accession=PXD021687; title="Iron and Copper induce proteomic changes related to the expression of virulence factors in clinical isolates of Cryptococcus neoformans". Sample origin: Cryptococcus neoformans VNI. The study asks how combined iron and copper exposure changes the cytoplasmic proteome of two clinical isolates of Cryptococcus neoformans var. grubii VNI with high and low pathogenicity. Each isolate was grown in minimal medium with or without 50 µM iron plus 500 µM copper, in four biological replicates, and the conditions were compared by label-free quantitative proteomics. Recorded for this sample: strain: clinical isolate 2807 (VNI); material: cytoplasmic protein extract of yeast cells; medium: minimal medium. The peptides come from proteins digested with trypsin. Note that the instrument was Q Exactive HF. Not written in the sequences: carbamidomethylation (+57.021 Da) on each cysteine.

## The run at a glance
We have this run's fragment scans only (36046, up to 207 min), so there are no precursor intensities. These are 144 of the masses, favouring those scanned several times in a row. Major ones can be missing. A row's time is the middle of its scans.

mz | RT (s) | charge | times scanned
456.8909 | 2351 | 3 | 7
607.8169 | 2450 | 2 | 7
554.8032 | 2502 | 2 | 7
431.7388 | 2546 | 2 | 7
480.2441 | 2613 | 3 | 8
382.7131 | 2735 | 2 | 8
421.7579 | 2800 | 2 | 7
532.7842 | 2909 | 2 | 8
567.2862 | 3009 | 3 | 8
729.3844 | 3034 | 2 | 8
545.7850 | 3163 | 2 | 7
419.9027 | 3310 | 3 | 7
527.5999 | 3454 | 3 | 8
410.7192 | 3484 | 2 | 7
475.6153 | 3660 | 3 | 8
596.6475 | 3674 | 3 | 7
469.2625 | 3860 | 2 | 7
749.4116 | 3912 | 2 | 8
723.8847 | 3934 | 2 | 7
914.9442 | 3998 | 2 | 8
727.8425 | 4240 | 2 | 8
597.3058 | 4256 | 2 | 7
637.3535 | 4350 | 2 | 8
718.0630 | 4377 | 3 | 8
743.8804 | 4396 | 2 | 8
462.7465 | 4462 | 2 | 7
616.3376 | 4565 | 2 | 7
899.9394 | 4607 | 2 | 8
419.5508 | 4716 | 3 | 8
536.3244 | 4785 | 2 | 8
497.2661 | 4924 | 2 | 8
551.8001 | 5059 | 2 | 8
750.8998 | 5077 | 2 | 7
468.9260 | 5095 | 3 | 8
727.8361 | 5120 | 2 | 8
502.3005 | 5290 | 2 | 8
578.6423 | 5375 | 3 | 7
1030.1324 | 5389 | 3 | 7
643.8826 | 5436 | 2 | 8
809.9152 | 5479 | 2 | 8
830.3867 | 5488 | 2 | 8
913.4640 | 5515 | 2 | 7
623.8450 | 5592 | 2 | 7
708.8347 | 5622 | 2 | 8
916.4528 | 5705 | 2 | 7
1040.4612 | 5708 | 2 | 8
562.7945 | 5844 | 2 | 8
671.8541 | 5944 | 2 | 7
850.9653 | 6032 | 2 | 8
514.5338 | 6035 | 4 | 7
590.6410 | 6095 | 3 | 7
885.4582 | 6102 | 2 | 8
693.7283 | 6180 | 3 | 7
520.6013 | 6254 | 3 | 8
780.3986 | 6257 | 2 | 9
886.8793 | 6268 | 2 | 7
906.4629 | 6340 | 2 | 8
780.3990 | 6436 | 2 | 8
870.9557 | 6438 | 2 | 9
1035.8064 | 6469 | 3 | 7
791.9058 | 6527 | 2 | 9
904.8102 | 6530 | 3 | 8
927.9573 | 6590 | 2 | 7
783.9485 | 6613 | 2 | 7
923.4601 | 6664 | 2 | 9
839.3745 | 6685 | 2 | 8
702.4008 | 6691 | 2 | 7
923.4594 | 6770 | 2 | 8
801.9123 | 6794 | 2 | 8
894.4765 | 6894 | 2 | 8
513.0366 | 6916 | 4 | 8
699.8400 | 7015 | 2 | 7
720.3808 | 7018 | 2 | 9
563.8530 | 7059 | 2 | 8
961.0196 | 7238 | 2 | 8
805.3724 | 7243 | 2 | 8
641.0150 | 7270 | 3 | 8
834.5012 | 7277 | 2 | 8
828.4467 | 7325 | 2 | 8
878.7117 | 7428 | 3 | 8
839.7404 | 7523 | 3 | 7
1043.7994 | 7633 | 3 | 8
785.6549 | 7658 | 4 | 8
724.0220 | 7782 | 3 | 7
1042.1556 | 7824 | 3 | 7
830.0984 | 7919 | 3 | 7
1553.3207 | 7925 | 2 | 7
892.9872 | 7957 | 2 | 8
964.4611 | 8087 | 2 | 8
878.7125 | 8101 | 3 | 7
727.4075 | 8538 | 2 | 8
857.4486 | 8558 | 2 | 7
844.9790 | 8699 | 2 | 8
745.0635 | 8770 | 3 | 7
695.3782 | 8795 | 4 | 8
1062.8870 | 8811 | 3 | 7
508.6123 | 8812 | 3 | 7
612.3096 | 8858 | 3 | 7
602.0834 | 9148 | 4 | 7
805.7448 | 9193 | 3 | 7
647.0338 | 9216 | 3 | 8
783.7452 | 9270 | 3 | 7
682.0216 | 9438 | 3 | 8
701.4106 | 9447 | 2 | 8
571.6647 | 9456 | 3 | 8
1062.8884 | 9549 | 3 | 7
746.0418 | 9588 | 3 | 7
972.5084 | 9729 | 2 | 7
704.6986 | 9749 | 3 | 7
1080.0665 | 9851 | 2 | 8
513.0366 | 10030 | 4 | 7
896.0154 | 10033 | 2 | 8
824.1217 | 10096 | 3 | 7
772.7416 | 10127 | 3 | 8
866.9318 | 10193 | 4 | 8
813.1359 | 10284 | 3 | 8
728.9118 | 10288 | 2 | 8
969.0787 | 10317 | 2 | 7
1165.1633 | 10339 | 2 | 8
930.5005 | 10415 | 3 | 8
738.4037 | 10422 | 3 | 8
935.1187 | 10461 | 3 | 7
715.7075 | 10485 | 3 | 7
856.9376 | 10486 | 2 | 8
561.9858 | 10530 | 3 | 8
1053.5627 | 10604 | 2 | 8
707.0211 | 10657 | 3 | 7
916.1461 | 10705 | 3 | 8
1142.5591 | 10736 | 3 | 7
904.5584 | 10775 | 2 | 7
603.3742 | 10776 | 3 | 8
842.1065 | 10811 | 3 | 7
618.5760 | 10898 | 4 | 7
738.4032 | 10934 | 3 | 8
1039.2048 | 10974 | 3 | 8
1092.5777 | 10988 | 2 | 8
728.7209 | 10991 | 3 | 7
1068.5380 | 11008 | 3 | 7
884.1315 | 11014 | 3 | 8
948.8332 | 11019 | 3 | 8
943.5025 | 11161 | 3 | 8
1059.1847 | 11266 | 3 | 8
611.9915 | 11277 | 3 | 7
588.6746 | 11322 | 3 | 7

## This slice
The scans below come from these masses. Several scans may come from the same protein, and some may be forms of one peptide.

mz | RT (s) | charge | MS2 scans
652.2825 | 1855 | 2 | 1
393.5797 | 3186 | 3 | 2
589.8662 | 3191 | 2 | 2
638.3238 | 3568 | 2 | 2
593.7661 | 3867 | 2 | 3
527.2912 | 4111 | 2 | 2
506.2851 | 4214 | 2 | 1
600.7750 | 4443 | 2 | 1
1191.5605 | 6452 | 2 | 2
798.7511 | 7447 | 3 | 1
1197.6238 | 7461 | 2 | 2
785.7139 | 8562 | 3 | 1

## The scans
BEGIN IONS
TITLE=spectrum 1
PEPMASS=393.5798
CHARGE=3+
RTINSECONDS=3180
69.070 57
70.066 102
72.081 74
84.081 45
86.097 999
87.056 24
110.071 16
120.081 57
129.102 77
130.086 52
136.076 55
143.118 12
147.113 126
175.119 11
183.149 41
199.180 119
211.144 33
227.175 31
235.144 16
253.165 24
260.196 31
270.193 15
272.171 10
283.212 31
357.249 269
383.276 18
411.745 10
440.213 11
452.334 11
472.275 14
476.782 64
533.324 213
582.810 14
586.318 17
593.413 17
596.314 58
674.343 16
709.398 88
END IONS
Assigned peaks: 147.113 -> y1+; 260.196 -> y2+; 357.249 -> y3+; 472.275 -> y4+; 586.318 -> y5+; 476.782 -> y8++; 533.324 -> y9++; 227.175 -> b2+; 383.276 -> b3+; 593.413 -> b5+; 411.745 -> b7++; 129.102 -> y1-H2O+; 130.086 -> y1-NH3+; 199.180 -> a2+; 183.149 -> int PI-CO; 211.144 -> int PI; 270.193 -> int LR; 440.213 -> int PIND; 70.066 -> Imm-P; 84.081 -> Imm-K-NH3; 86.097 -> Imm-L/I; 87.056 -> Imm-N
Peptide candidates:
1) ILRPINDPLK [99%]

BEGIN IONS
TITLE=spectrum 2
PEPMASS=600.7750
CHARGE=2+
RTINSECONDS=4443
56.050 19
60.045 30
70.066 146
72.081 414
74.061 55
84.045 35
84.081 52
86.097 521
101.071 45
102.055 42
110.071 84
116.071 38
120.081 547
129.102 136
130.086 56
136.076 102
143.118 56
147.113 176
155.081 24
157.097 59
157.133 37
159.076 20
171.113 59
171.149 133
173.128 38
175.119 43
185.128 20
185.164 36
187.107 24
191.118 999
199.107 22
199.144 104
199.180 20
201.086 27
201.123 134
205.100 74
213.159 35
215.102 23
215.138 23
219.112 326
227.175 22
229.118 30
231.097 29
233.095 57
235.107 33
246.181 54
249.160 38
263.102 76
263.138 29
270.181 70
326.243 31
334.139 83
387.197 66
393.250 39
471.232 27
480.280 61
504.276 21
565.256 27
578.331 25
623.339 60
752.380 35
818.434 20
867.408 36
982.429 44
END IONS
Assigned peaks: 147.113 -> y1+; 246.181 -> y2+; 393.250 -> y3+; 480.280 -> y4+; 623.339 -> y5+; 752.380 -> y6+; 867.408 -> y7+; 982.429 -> y8+; 565.256 -> y9++; 219.112 -> b2+; 334.139 -> b3+; 129.102 -> y1-H2O+; 130.086 -> y1-NH3+; 191.118 -> a2+; 231.097 -> int E[Methyl]S; 235.107 -> int SF; 263.102 -> int FD; 60.045 -> Imm-S; 72.081 -> Imm-V; 84.045 -> Imm-E-H2O; 84.081 -> Imm-K-NH3; 102.055 -> Imm-E; 120.081 -> Imm-F
Peptide candidates:
1) AFDDEE[Methyl]SFVK [85%]

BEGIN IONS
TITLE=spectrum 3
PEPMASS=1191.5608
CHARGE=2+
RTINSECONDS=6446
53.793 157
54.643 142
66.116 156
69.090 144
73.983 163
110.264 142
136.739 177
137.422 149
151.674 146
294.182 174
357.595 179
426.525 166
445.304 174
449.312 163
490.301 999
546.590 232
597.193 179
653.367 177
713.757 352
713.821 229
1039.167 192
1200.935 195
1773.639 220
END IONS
Assigned peaks: 294.182 -> y2+; 490.301 -> y4+; 653.367 -> y5+
Peptide candidates:
1) GVTTNSNSGIEDYEVYYPVFK [60%]

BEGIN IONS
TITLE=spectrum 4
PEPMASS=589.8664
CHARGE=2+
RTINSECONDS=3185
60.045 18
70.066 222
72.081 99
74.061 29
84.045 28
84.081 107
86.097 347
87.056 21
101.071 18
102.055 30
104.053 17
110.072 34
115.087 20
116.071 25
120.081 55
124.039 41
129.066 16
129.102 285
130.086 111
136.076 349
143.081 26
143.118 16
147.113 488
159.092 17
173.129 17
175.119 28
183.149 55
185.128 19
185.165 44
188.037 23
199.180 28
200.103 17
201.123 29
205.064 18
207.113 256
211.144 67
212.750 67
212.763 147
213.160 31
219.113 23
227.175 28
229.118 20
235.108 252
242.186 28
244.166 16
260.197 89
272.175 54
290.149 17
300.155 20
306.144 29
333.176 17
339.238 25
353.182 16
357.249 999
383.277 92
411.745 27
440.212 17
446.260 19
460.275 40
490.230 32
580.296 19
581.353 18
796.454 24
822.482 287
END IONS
Same neutral mass as scan 1, at another charge and at about the same time. The peaks in common include scan 1's b2+, b3+, b7++, y1+, y2+ and y3+.
Assigned peaks: 147.113 -> y1+; 260.197 -> y2+; 357.249 -> y3+; 796.454 -> y7+; 227.175 -> b2+; 383.277 -> b3+; 822.482 -> b7+; 411.745 -> b7++; 460.275 -> b8++; 129.102 -> y1-H2O+; 130.086 -> y1-NH3+; 242.186 -> y2-H2O+; 339.238 -> y3-H2O+; 199.180 -> a2+; 581.353 -> precursor-NH3++; 183.149 -> int PI-CO; 211.144 -> int PI; 440.212 -> int PIND; 70.066 -> Imm-P; 84.081 -> Imm-K-NH3; 86.097 -> Imm-L/I; 87.056 -> Imm-N
Peptide candidates:
1) ILRPINDPLK [95%]

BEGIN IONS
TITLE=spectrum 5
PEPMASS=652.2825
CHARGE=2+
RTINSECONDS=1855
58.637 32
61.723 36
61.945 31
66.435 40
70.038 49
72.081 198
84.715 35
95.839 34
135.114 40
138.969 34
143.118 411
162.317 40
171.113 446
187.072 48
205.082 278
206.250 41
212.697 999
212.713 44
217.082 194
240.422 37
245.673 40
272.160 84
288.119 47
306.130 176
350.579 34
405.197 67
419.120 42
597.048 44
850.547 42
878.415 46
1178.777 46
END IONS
Assigned peaks: 205.082 -> y2+; 306.130 -> y3+; 405.197 -> y4+; 171.113 -> b2+; 272.160 -> b3+; 187.072 -> y2-H2O+; 288.119 -> y3-H2O+; 143.118 -> a2+; 217.082 -> int TD; 72.081 -> Imm-V
Peptide candidates:
1) AVTDASHGCVTDA [90%]

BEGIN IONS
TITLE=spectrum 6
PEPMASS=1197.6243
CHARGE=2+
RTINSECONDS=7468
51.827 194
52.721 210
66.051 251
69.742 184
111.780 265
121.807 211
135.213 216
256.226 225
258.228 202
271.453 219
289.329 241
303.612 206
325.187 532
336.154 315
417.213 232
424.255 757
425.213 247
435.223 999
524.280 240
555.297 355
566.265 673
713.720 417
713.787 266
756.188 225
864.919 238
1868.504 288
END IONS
Assigned peaks: 425.213 -> y3+; 524.280 -> y4+; 336.154 -> b3+; 435.223 -> b4+; 566.265 -> b5+; 417.213 -> b4-H2O+; 325.187 -> int PNL; 424.255 -> int PNLV
Peptide candidates:
1) TAYVMPNLVPPLTSTDAVVSYR [60%]

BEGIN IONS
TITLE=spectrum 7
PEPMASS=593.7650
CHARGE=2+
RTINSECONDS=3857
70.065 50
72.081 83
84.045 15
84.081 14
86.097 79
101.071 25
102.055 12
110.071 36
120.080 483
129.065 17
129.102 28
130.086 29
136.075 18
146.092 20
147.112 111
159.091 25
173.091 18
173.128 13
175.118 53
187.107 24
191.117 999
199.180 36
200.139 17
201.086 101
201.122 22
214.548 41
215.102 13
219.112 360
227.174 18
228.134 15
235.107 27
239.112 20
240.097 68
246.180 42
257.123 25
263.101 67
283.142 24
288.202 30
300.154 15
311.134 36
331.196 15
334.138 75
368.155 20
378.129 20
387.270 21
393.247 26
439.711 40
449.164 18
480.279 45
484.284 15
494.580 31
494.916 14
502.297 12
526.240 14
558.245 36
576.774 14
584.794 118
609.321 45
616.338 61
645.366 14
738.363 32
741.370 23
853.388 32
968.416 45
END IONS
Relative to scan 2, this peptide measures about 14.02 Da lighter. Shared peaks include that scan's b2+, b3+, y1+, y2+, y3+ and y4+. Moved by the same mass, divided by the ion's charge: scan 2's y5+ to 609.321, y6+ to 738.363, y7+ to 853.388, y8+ to 968.416, y9++ to 558.245.
Assigned peaks: 147.112 -> y1+; 246.180 -> y2+; 393.247 -> y3+; 480.279 -> y4+; 609.321 -> y5+; 738.363 -> y6+; 853.388 -> y7+; 968.416 -> y8+; 558.245 -> y9++; 219.112 -> b2+; 334.138 -> b3+; 449.164 -> b4+; 129.102 -> y1-H2O+; 130.086 -> y1-NH3+; 191.117 -> a2+; 235.107 -> int SF; 263.101 -> int FD; 378.129 -> int FDD; 72.081 -> Imm-V; 84.045 -> Imm-E-H2O; 84.081 -> Imm-K-NH3; 102.055 -> Imm-E; 120.080 -> Imm-F
Peptide candidates:
1) AFDDEESFVK [99%]

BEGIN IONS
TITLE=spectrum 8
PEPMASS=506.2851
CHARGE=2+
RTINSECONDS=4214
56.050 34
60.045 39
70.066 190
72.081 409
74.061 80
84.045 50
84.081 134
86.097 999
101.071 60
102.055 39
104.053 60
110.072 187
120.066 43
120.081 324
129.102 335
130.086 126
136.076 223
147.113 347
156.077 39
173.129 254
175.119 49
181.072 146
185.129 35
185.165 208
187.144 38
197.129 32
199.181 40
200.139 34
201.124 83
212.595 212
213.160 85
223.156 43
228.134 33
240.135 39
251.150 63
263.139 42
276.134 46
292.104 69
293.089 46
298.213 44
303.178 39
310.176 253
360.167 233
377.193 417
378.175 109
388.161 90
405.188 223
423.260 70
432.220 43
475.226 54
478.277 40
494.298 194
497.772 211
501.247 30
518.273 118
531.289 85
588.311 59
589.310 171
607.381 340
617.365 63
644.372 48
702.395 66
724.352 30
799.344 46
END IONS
Assigned peaks: nothing assigned
Peptide candidates: no confident match

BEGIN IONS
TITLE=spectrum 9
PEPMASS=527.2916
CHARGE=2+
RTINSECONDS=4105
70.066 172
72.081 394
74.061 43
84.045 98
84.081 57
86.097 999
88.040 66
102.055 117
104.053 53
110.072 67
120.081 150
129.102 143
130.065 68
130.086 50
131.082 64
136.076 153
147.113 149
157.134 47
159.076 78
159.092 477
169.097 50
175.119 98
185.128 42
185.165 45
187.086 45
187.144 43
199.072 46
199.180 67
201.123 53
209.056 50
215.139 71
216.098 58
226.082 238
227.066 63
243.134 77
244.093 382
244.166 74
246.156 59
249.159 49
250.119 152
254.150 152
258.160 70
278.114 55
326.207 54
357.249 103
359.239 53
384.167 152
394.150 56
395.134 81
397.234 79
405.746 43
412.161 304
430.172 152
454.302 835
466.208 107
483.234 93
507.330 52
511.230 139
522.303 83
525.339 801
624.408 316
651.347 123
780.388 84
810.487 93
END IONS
Assigned peaks: 147.113 -> y1+; 357.249 -> y3+; 454.302 -> y4+; 525.339 -> y5+; 624.408 -> y6+; 810.487 -> y7+; 405.746 -> y7++; 244.093 -> b2+; 430.172 -> b3+; 129.102 -> y1-H2O+; 130.086 -> y1-NH3+; 397.234 -> y7-NH3++; 226.082 -> b2-H2O+; 227.066 -> b2-NH3+; 412.161 -> b3-H2O+; 511.230 -> b4-H2O+; 102.055 -> a1+; 216.098 -> a2+; 169.097 -> int AP; 70.066 -> Imm-P; 72.081 -> Imm-V; 84.045 -> Imm-E-H2O; 84.081 -> Imm-K-NH3; 86.097 -> Imm-L/I; 159.092 -> Imm-W
Peptide candidates:
1) ENWVAPPLK [99%]
Likely interfering peptide: GTIEEYLAR (2+), giving 159.076 -> b2+; 175.119 -> y1+; 246.156 -> y2+; 359.239 -> y3+; 522.303 -> y4+; 651.347 -> y5+; 780.388 -> y6+

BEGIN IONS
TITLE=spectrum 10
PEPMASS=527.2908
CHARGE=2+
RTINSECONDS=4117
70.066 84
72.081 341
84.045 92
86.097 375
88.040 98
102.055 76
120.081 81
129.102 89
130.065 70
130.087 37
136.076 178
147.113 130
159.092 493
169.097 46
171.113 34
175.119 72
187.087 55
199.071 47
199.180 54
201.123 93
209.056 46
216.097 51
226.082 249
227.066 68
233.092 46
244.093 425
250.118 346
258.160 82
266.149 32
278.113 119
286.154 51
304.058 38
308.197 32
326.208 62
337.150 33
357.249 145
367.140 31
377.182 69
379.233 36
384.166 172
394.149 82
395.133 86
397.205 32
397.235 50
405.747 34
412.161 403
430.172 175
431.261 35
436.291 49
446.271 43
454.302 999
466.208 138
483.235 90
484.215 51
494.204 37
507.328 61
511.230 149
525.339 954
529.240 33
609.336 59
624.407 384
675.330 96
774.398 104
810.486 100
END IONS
Same precursor as scan 9 and at about the same time. The peaks in common include scan 9's b3+, y1+, y3+, y4+, y5+, y6+, y7+ and y7++.
Assigned peaks: 147.113 -> y1+; 357.249 -> y3+; 454.302 -> y4+; 525.339 -> y5+; 624.407 -> y6+; 810.486 -> y7+; 405.747 -> y7++; 244.093 -> b2+; 430.172 -> b3+; 529.240 -> b4+; 129.102 -> y1-H2O+; 130.087 -> y1-NH3+; 436.291 -> y4-H2O+; 397.235 -> y7-NH3++; 226.082 -> b2-H2O+; 227.066 -> b2-NH3+; 412.161 -> b3-H2O+; 511.230 -> b4-H2O+; 102.055 -> a1+; 216.097 -> a2+; 169.097 -> int AP; 171.113 -> int VA; 258.160 -> int WV-CO; 266.149 -> int APP; 286.154 -> int WV; 308.197 -> int PPL; 379.233 -> int APPL; 70.066 -> Imm-P; 72.081 -> Imm-V; 84.045 -> Imm-E-H2O; 86.097 -> Imm-L/I; 159.092 -> Imm-W
Peptide candidates:
1) ENWVAPPLK [99%]

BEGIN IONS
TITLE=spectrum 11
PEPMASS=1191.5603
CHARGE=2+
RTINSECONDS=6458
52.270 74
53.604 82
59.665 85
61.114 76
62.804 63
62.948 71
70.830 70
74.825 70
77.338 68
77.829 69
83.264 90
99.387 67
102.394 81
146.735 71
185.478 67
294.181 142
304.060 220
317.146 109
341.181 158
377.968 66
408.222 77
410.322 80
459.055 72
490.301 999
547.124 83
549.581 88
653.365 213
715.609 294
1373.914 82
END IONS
Assigned peaks: 294.181 -> y2+; 490.301 -> y4+; 653.365 -> y5+; 341.181 -> b4-H2O+; 317.146 -> int TTN
Peptide candidates:
1) GVTTNSNSGIEDYEVYYPVFK [60%]

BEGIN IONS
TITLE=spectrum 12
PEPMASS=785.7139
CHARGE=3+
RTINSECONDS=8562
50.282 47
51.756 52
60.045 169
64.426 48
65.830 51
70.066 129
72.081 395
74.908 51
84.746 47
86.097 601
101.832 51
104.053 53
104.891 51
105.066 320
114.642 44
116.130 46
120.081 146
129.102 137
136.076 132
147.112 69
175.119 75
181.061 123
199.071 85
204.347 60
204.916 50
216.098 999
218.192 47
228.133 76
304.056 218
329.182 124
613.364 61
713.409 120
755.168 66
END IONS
Assigned peaks: nothing assigned
Peptide candidates: no reliable match

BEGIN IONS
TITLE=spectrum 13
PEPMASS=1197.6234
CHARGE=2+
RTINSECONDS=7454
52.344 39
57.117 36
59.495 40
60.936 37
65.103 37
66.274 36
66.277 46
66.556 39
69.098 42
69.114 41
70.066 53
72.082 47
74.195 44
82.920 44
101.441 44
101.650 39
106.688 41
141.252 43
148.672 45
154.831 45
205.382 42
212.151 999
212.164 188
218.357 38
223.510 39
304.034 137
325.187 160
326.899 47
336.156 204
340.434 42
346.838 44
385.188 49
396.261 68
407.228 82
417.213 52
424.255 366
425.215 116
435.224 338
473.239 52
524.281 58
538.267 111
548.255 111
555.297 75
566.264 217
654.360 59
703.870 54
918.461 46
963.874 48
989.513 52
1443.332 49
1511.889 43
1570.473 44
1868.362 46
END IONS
Assigned peaks: 425.215 -> y3+; 524.281 -> y4+; 336.156 -> b3+; 435.224 -> b4+; 566.264 -> b5+; 989.513 -> b9+; 417.213 -> b4-H2O+; 548.255 -> b5-H2O+; 407.228 -> a4+; 538.267 -> a5+; 325.187 -> int PNL; 424.255 -> int PNLV; 70.066 -> Imm-P; 72.082 -> Imm-V
Peptide candidates:
1) TAYVMPNLVPPLTSTDAVVSYR [90%]

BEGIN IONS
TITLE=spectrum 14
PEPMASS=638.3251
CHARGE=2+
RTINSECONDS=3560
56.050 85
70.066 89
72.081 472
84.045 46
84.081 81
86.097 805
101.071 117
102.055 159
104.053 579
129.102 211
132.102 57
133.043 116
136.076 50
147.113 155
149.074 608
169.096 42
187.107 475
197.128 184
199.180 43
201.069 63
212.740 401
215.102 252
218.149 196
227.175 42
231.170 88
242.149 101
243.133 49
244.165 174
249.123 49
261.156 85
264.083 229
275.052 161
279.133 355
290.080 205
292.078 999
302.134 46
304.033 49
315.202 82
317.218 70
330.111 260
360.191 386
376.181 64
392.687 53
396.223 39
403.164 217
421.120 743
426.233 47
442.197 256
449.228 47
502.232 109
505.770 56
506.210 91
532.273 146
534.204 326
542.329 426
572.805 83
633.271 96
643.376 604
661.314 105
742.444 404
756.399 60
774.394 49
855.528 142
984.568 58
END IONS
Assigned peaks: 147.113 -> y1+; 218.149 -> y2+; 317.218 -> y3+; 542.329 -> y5+; 643.376 -> y6+; 742.444 -> y7+; 855.528 -> y8+; 984.568 -> y9+; 572.805 -> y10++; 292.078 -> b2+; 421.120 -> b3+; 534.204 -> b4+; 633.271 -> b5+; 129.102 -> y1-H2O+; 264.083 -> a2+; 506.210 -> a4+; 243.133 -> int EL; 290.080 -> int CE; 396.223 -> int PQVA; 403.164 -> int CEL; 426.233 -> int VTPQ; 502.232 -> int CELV; 70.066 -> Imm-P; 72.081 -> Imm-V; 84.045 -> Imm-E-H2O; 84.081 -> Imm-K-NH3; 86.097 -> Imm-L/I; 101.071 -> Imm-Q; 102.055 -> Imm-E; 104.053 -> Imm-M; 133.043 -> Imm-C(cam)
Peptide candidates:
1) MCELVTPQVAK [99%]
Likely interfering peptide: NSRPNQSLLQIEGVDNK (3+), giving 261.156 -> y2+; 376.181 -> y3+; 532.273 -> y5+; 661.314 -> y6+; 774.394 -> y7+

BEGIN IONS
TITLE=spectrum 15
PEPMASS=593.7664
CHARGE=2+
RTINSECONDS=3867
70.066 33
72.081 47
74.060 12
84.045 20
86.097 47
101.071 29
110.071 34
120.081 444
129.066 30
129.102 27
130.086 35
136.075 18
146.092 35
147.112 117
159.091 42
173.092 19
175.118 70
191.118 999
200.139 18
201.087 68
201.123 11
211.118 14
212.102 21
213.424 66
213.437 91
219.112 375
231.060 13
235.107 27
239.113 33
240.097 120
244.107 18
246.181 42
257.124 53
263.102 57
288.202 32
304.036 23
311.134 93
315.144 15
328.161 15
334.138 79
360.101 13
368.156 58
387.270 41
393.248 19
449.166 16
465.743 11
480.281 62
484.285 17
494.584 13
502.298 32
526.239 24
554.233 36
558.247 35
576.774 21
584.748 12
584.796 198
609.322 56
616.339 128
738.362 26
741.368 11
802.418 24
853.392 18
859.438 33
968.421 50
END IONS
Same precursor as scan 7 and at about the same time. The peaks in common include that scan's y2+, y3+, y4+, y5+, y6+, y7+, y8+ and y9++.
Assigned peaks: 147.112 -> y1+; 246.181 -> y2+; 393.248 -> y3+; 480.281 -> y4+; 609.322 -> y5+; 738.362 -> y6+; 853.392 -> y7+; 968.421 -> y8+; 558.247 -> y9++; 219.112 -> b2+; 334.138 -> b3+; 449.166 -> b4+; 129.102 -> y1-H2O+; 130.086 -> y1-NH3+; 191.118 -> a2+; 231.060 -> int DD; 235.107 -> int SF; 263.102 -> int FD; 360.101 -> int DDE; 72.081 -> Imm-V; 84.045 -> Imm-E-H2O; 120.081 -> Imm-F
Peptide candidates:
1) AFDDEESFVK [99%]

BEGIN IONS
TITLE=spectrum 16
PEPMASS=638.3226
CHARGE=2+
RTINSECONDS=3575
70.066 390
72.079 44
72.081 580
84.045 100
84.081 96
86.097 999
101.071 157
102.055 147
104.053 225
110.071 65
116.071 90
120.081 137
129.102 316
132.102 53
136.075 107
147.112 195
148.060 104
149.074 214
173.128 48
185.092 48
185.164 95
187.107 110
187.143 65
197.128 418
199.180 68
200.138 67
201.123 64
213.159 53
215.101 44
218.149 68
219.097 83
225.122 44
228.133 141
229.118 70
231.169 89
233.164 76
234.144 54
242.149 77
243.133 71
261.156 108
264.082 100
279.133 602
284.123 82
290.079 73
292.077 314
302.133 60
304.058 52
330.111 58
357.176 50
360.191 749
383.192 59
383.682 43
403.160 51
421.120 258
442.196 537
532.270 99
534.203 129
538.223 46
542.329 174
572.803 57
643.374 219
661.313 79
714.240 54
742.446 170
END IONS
The same precursor as scan 14 and at about the same time. Shared peaks include that scan's b3+, b4+, y1+, y2+, y5+, y6+, y7+ and y10++.
Assigned peaks: 147.112 -> y1+; 218.149 -> y2+; 542.329 -> y5+; 643.374 -> y6+; 742.446 -> y7+; 572.803 -> y10++; 292.077 -> b2+; 421.120 -> b3+; 534.203 -> b4+; 129.102 -> y1-H2O+; 200.138 -> y2-H2O+; 201.123 -> y2-NH3+; 264.082 -> a2+; 70.066 -> Imm-P; 72.081 -> Imm-V; 84.045 -> Imm-E-H2O; 84.081 -> Imm-K-NH3; 86.097 -> Imm-L/I; 101.071 -> Imm-Q; 102.055 -> Imm-E; 104.053 -> Imm-M
Peptide candidates:
1) MCELVTPQVAK [99%]

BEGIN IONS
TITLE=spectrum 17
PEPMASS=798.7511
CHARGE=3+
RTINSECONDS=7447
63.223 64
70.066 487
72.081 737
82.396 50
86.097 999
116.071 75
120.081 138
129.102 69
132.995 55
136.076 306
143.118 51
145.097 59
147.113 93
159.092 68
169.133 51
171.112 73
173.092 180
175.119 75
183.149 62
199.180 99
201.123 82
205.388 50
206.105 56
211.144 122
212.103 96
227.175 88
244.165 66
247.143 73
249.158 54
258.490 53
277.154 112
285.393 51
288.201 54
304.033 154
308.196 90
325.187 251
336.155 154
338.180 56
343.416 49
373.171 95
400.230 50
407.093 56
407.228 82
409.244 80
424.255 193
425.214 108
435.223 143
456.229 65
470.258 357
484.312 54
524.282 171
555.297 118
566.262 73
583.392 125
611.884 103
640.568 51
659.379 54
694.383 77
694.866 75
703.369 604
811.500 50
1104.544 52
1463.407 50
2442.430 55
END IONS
The same neutral mass as scan 13, at another charge and at about the same time. Shared peaks include scan 13's b3+, b4+, b5+, y3+ and y4+.
Assigned peaks: 175.119 -> y1+; 338.180 -> y2+; 425.214 -> y3+; 524.282 -> y4+; 694.383 -> y6+; 703.369 -> y13++; 173.092 -> b2+; 336.155 -> b3+; 435.223 -> b4+; 566.262 -> b5+; 145.097 -> a2+; 407.228 -> a4+; 143.118 -> int AV-CO; 171.112 -> int AV; 183.149 -> int PL-CO; 211.144 -> int PL; 212.103 -> int PN; 308.196 -> int PPL; 325.187 -> int PNL; 409.244 -> int PPLT; 424.255 -> int PNLV; 456.229 -> int MPNL; 70.066 -> Imm-P; 72.081 -> Imm-V; 86.097 -> Imm-L/I; 136.076 -> Imm-Y
Peptide candidates:
1) TAYVMPNLVPPLTSTDAVVSYR [90%]

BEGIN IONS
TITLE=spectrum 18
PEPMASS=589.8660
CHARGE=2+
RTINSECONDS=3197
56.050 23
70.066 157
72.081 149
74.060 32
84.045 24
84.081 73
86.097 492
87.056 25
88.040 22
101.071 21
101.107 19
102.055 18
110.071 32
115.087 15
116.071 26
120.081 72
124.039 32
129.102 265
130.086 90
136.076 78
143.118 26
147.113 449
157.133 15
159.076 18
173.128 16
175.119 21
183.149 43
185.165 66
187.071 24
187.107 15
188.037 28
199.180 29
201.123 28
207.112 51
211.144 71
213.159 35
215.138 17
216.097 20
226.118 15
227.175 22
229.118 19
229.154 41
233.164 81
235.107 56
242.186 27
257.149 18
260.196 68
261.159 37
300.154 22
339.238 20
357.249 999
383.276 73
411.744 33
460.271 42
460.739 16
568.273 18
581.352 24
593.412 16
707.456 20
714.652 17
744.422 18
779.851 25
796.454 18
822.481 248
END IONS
The same neutral mass as scan 1, at another charge and at about the same time. Shared peaks include scan 1's b2+, b3+, b5+, b7++, y1+, y2+ and y3+.
Assigned peaks: 147.113 -> y1+; 260.196 -> y2+; 357.249 -> y3+; 796.454 -> y7+; 227.175 -> b2+; 383.276 -> b3+; 593.412 -> b5+; 707.456 -> b6+; 822.481 -> b7+; 411.744 -> b7++; 460.271 -> b8++; 129.102 -> y1-H2O+; 130.086 -> y1-NH3+; 242.186 -> y2-H2O+; 339.238 -> y3-H2O+; 199.180 -> a2+; 581.352 -> precursor-NH3++; 183.149 -> int PI-CO; 211.144 -> int PI; 70.066 -> Imm-P; 84.081 -> Imm-K-NH3; 86.097 -> Imm-L/I; 87.056 -> Imm-N; 88.040 -> Imm-D; 101.107 -> Imm-K
Peptide candidates:
1) ILRPINDPLK [99%]

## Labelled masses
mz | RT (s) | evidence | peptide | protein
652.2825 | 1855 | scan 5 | AVTDASHGCVTDA | dihydroxy-acid dehydratase (J9VWV5)
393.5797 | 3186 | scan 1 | ILRPINDPLK | dihydroxy-acid dehydratase (J9VWV5)
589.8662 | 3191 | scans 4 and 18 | ILRPINDPLK | dihydroxy-acid dehydratase (J9VWV5)
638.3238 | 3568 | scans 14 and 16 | MCELVTPQVAK | dihydroorotase (J9VJS8)
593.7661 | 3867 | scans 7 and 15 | AFDDEESFVK | dihydroxy-acid dehydratase (J9VWV5)
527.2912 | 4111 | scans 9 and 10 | ENWVAPPLK | dihydroxy-acid dehydratase (J9VWV5)
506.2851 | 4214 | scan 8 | no label | -
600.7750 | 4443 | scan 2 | AFDDEE[Methyl]SFVK | dihydroxy-acid dehydratase (J9VWV5)
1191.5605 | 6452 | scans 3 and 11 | GVTTNSNSGIEDYEVYYPVFK (uncertain) | dihydroorotase (J9VJS8), if the peptide is right
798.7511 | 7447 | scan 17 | TAYVMPNLVPPLTSTDAVVSYR | dihydroorotase (J9VJS8)
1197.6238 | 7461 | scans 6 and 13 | TAYVMPNLVPPLTSTDAVVSYR | dihydroorotase (J9VJS8)
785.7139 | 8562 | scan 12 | no label | -

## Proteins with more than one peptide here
- Scans 1, 2, 4, 5, 7, 9, 10, 15 and 18: 4 peptides of dihydroxy-acid dehydratase (CNAG_05497, J9VWV5). These scans cover residues 402-411, 446-455, 564-572 and 584-596 of its 596 residues.
- Scans 13, 14, 16 and 17: 2 peptides of dihydroorotase (CNAG_00734, J9VJS8). These scans cover residues 22-32 and 37-58 of its 353 residues. Scans 3, 6 and 11 may belong here too.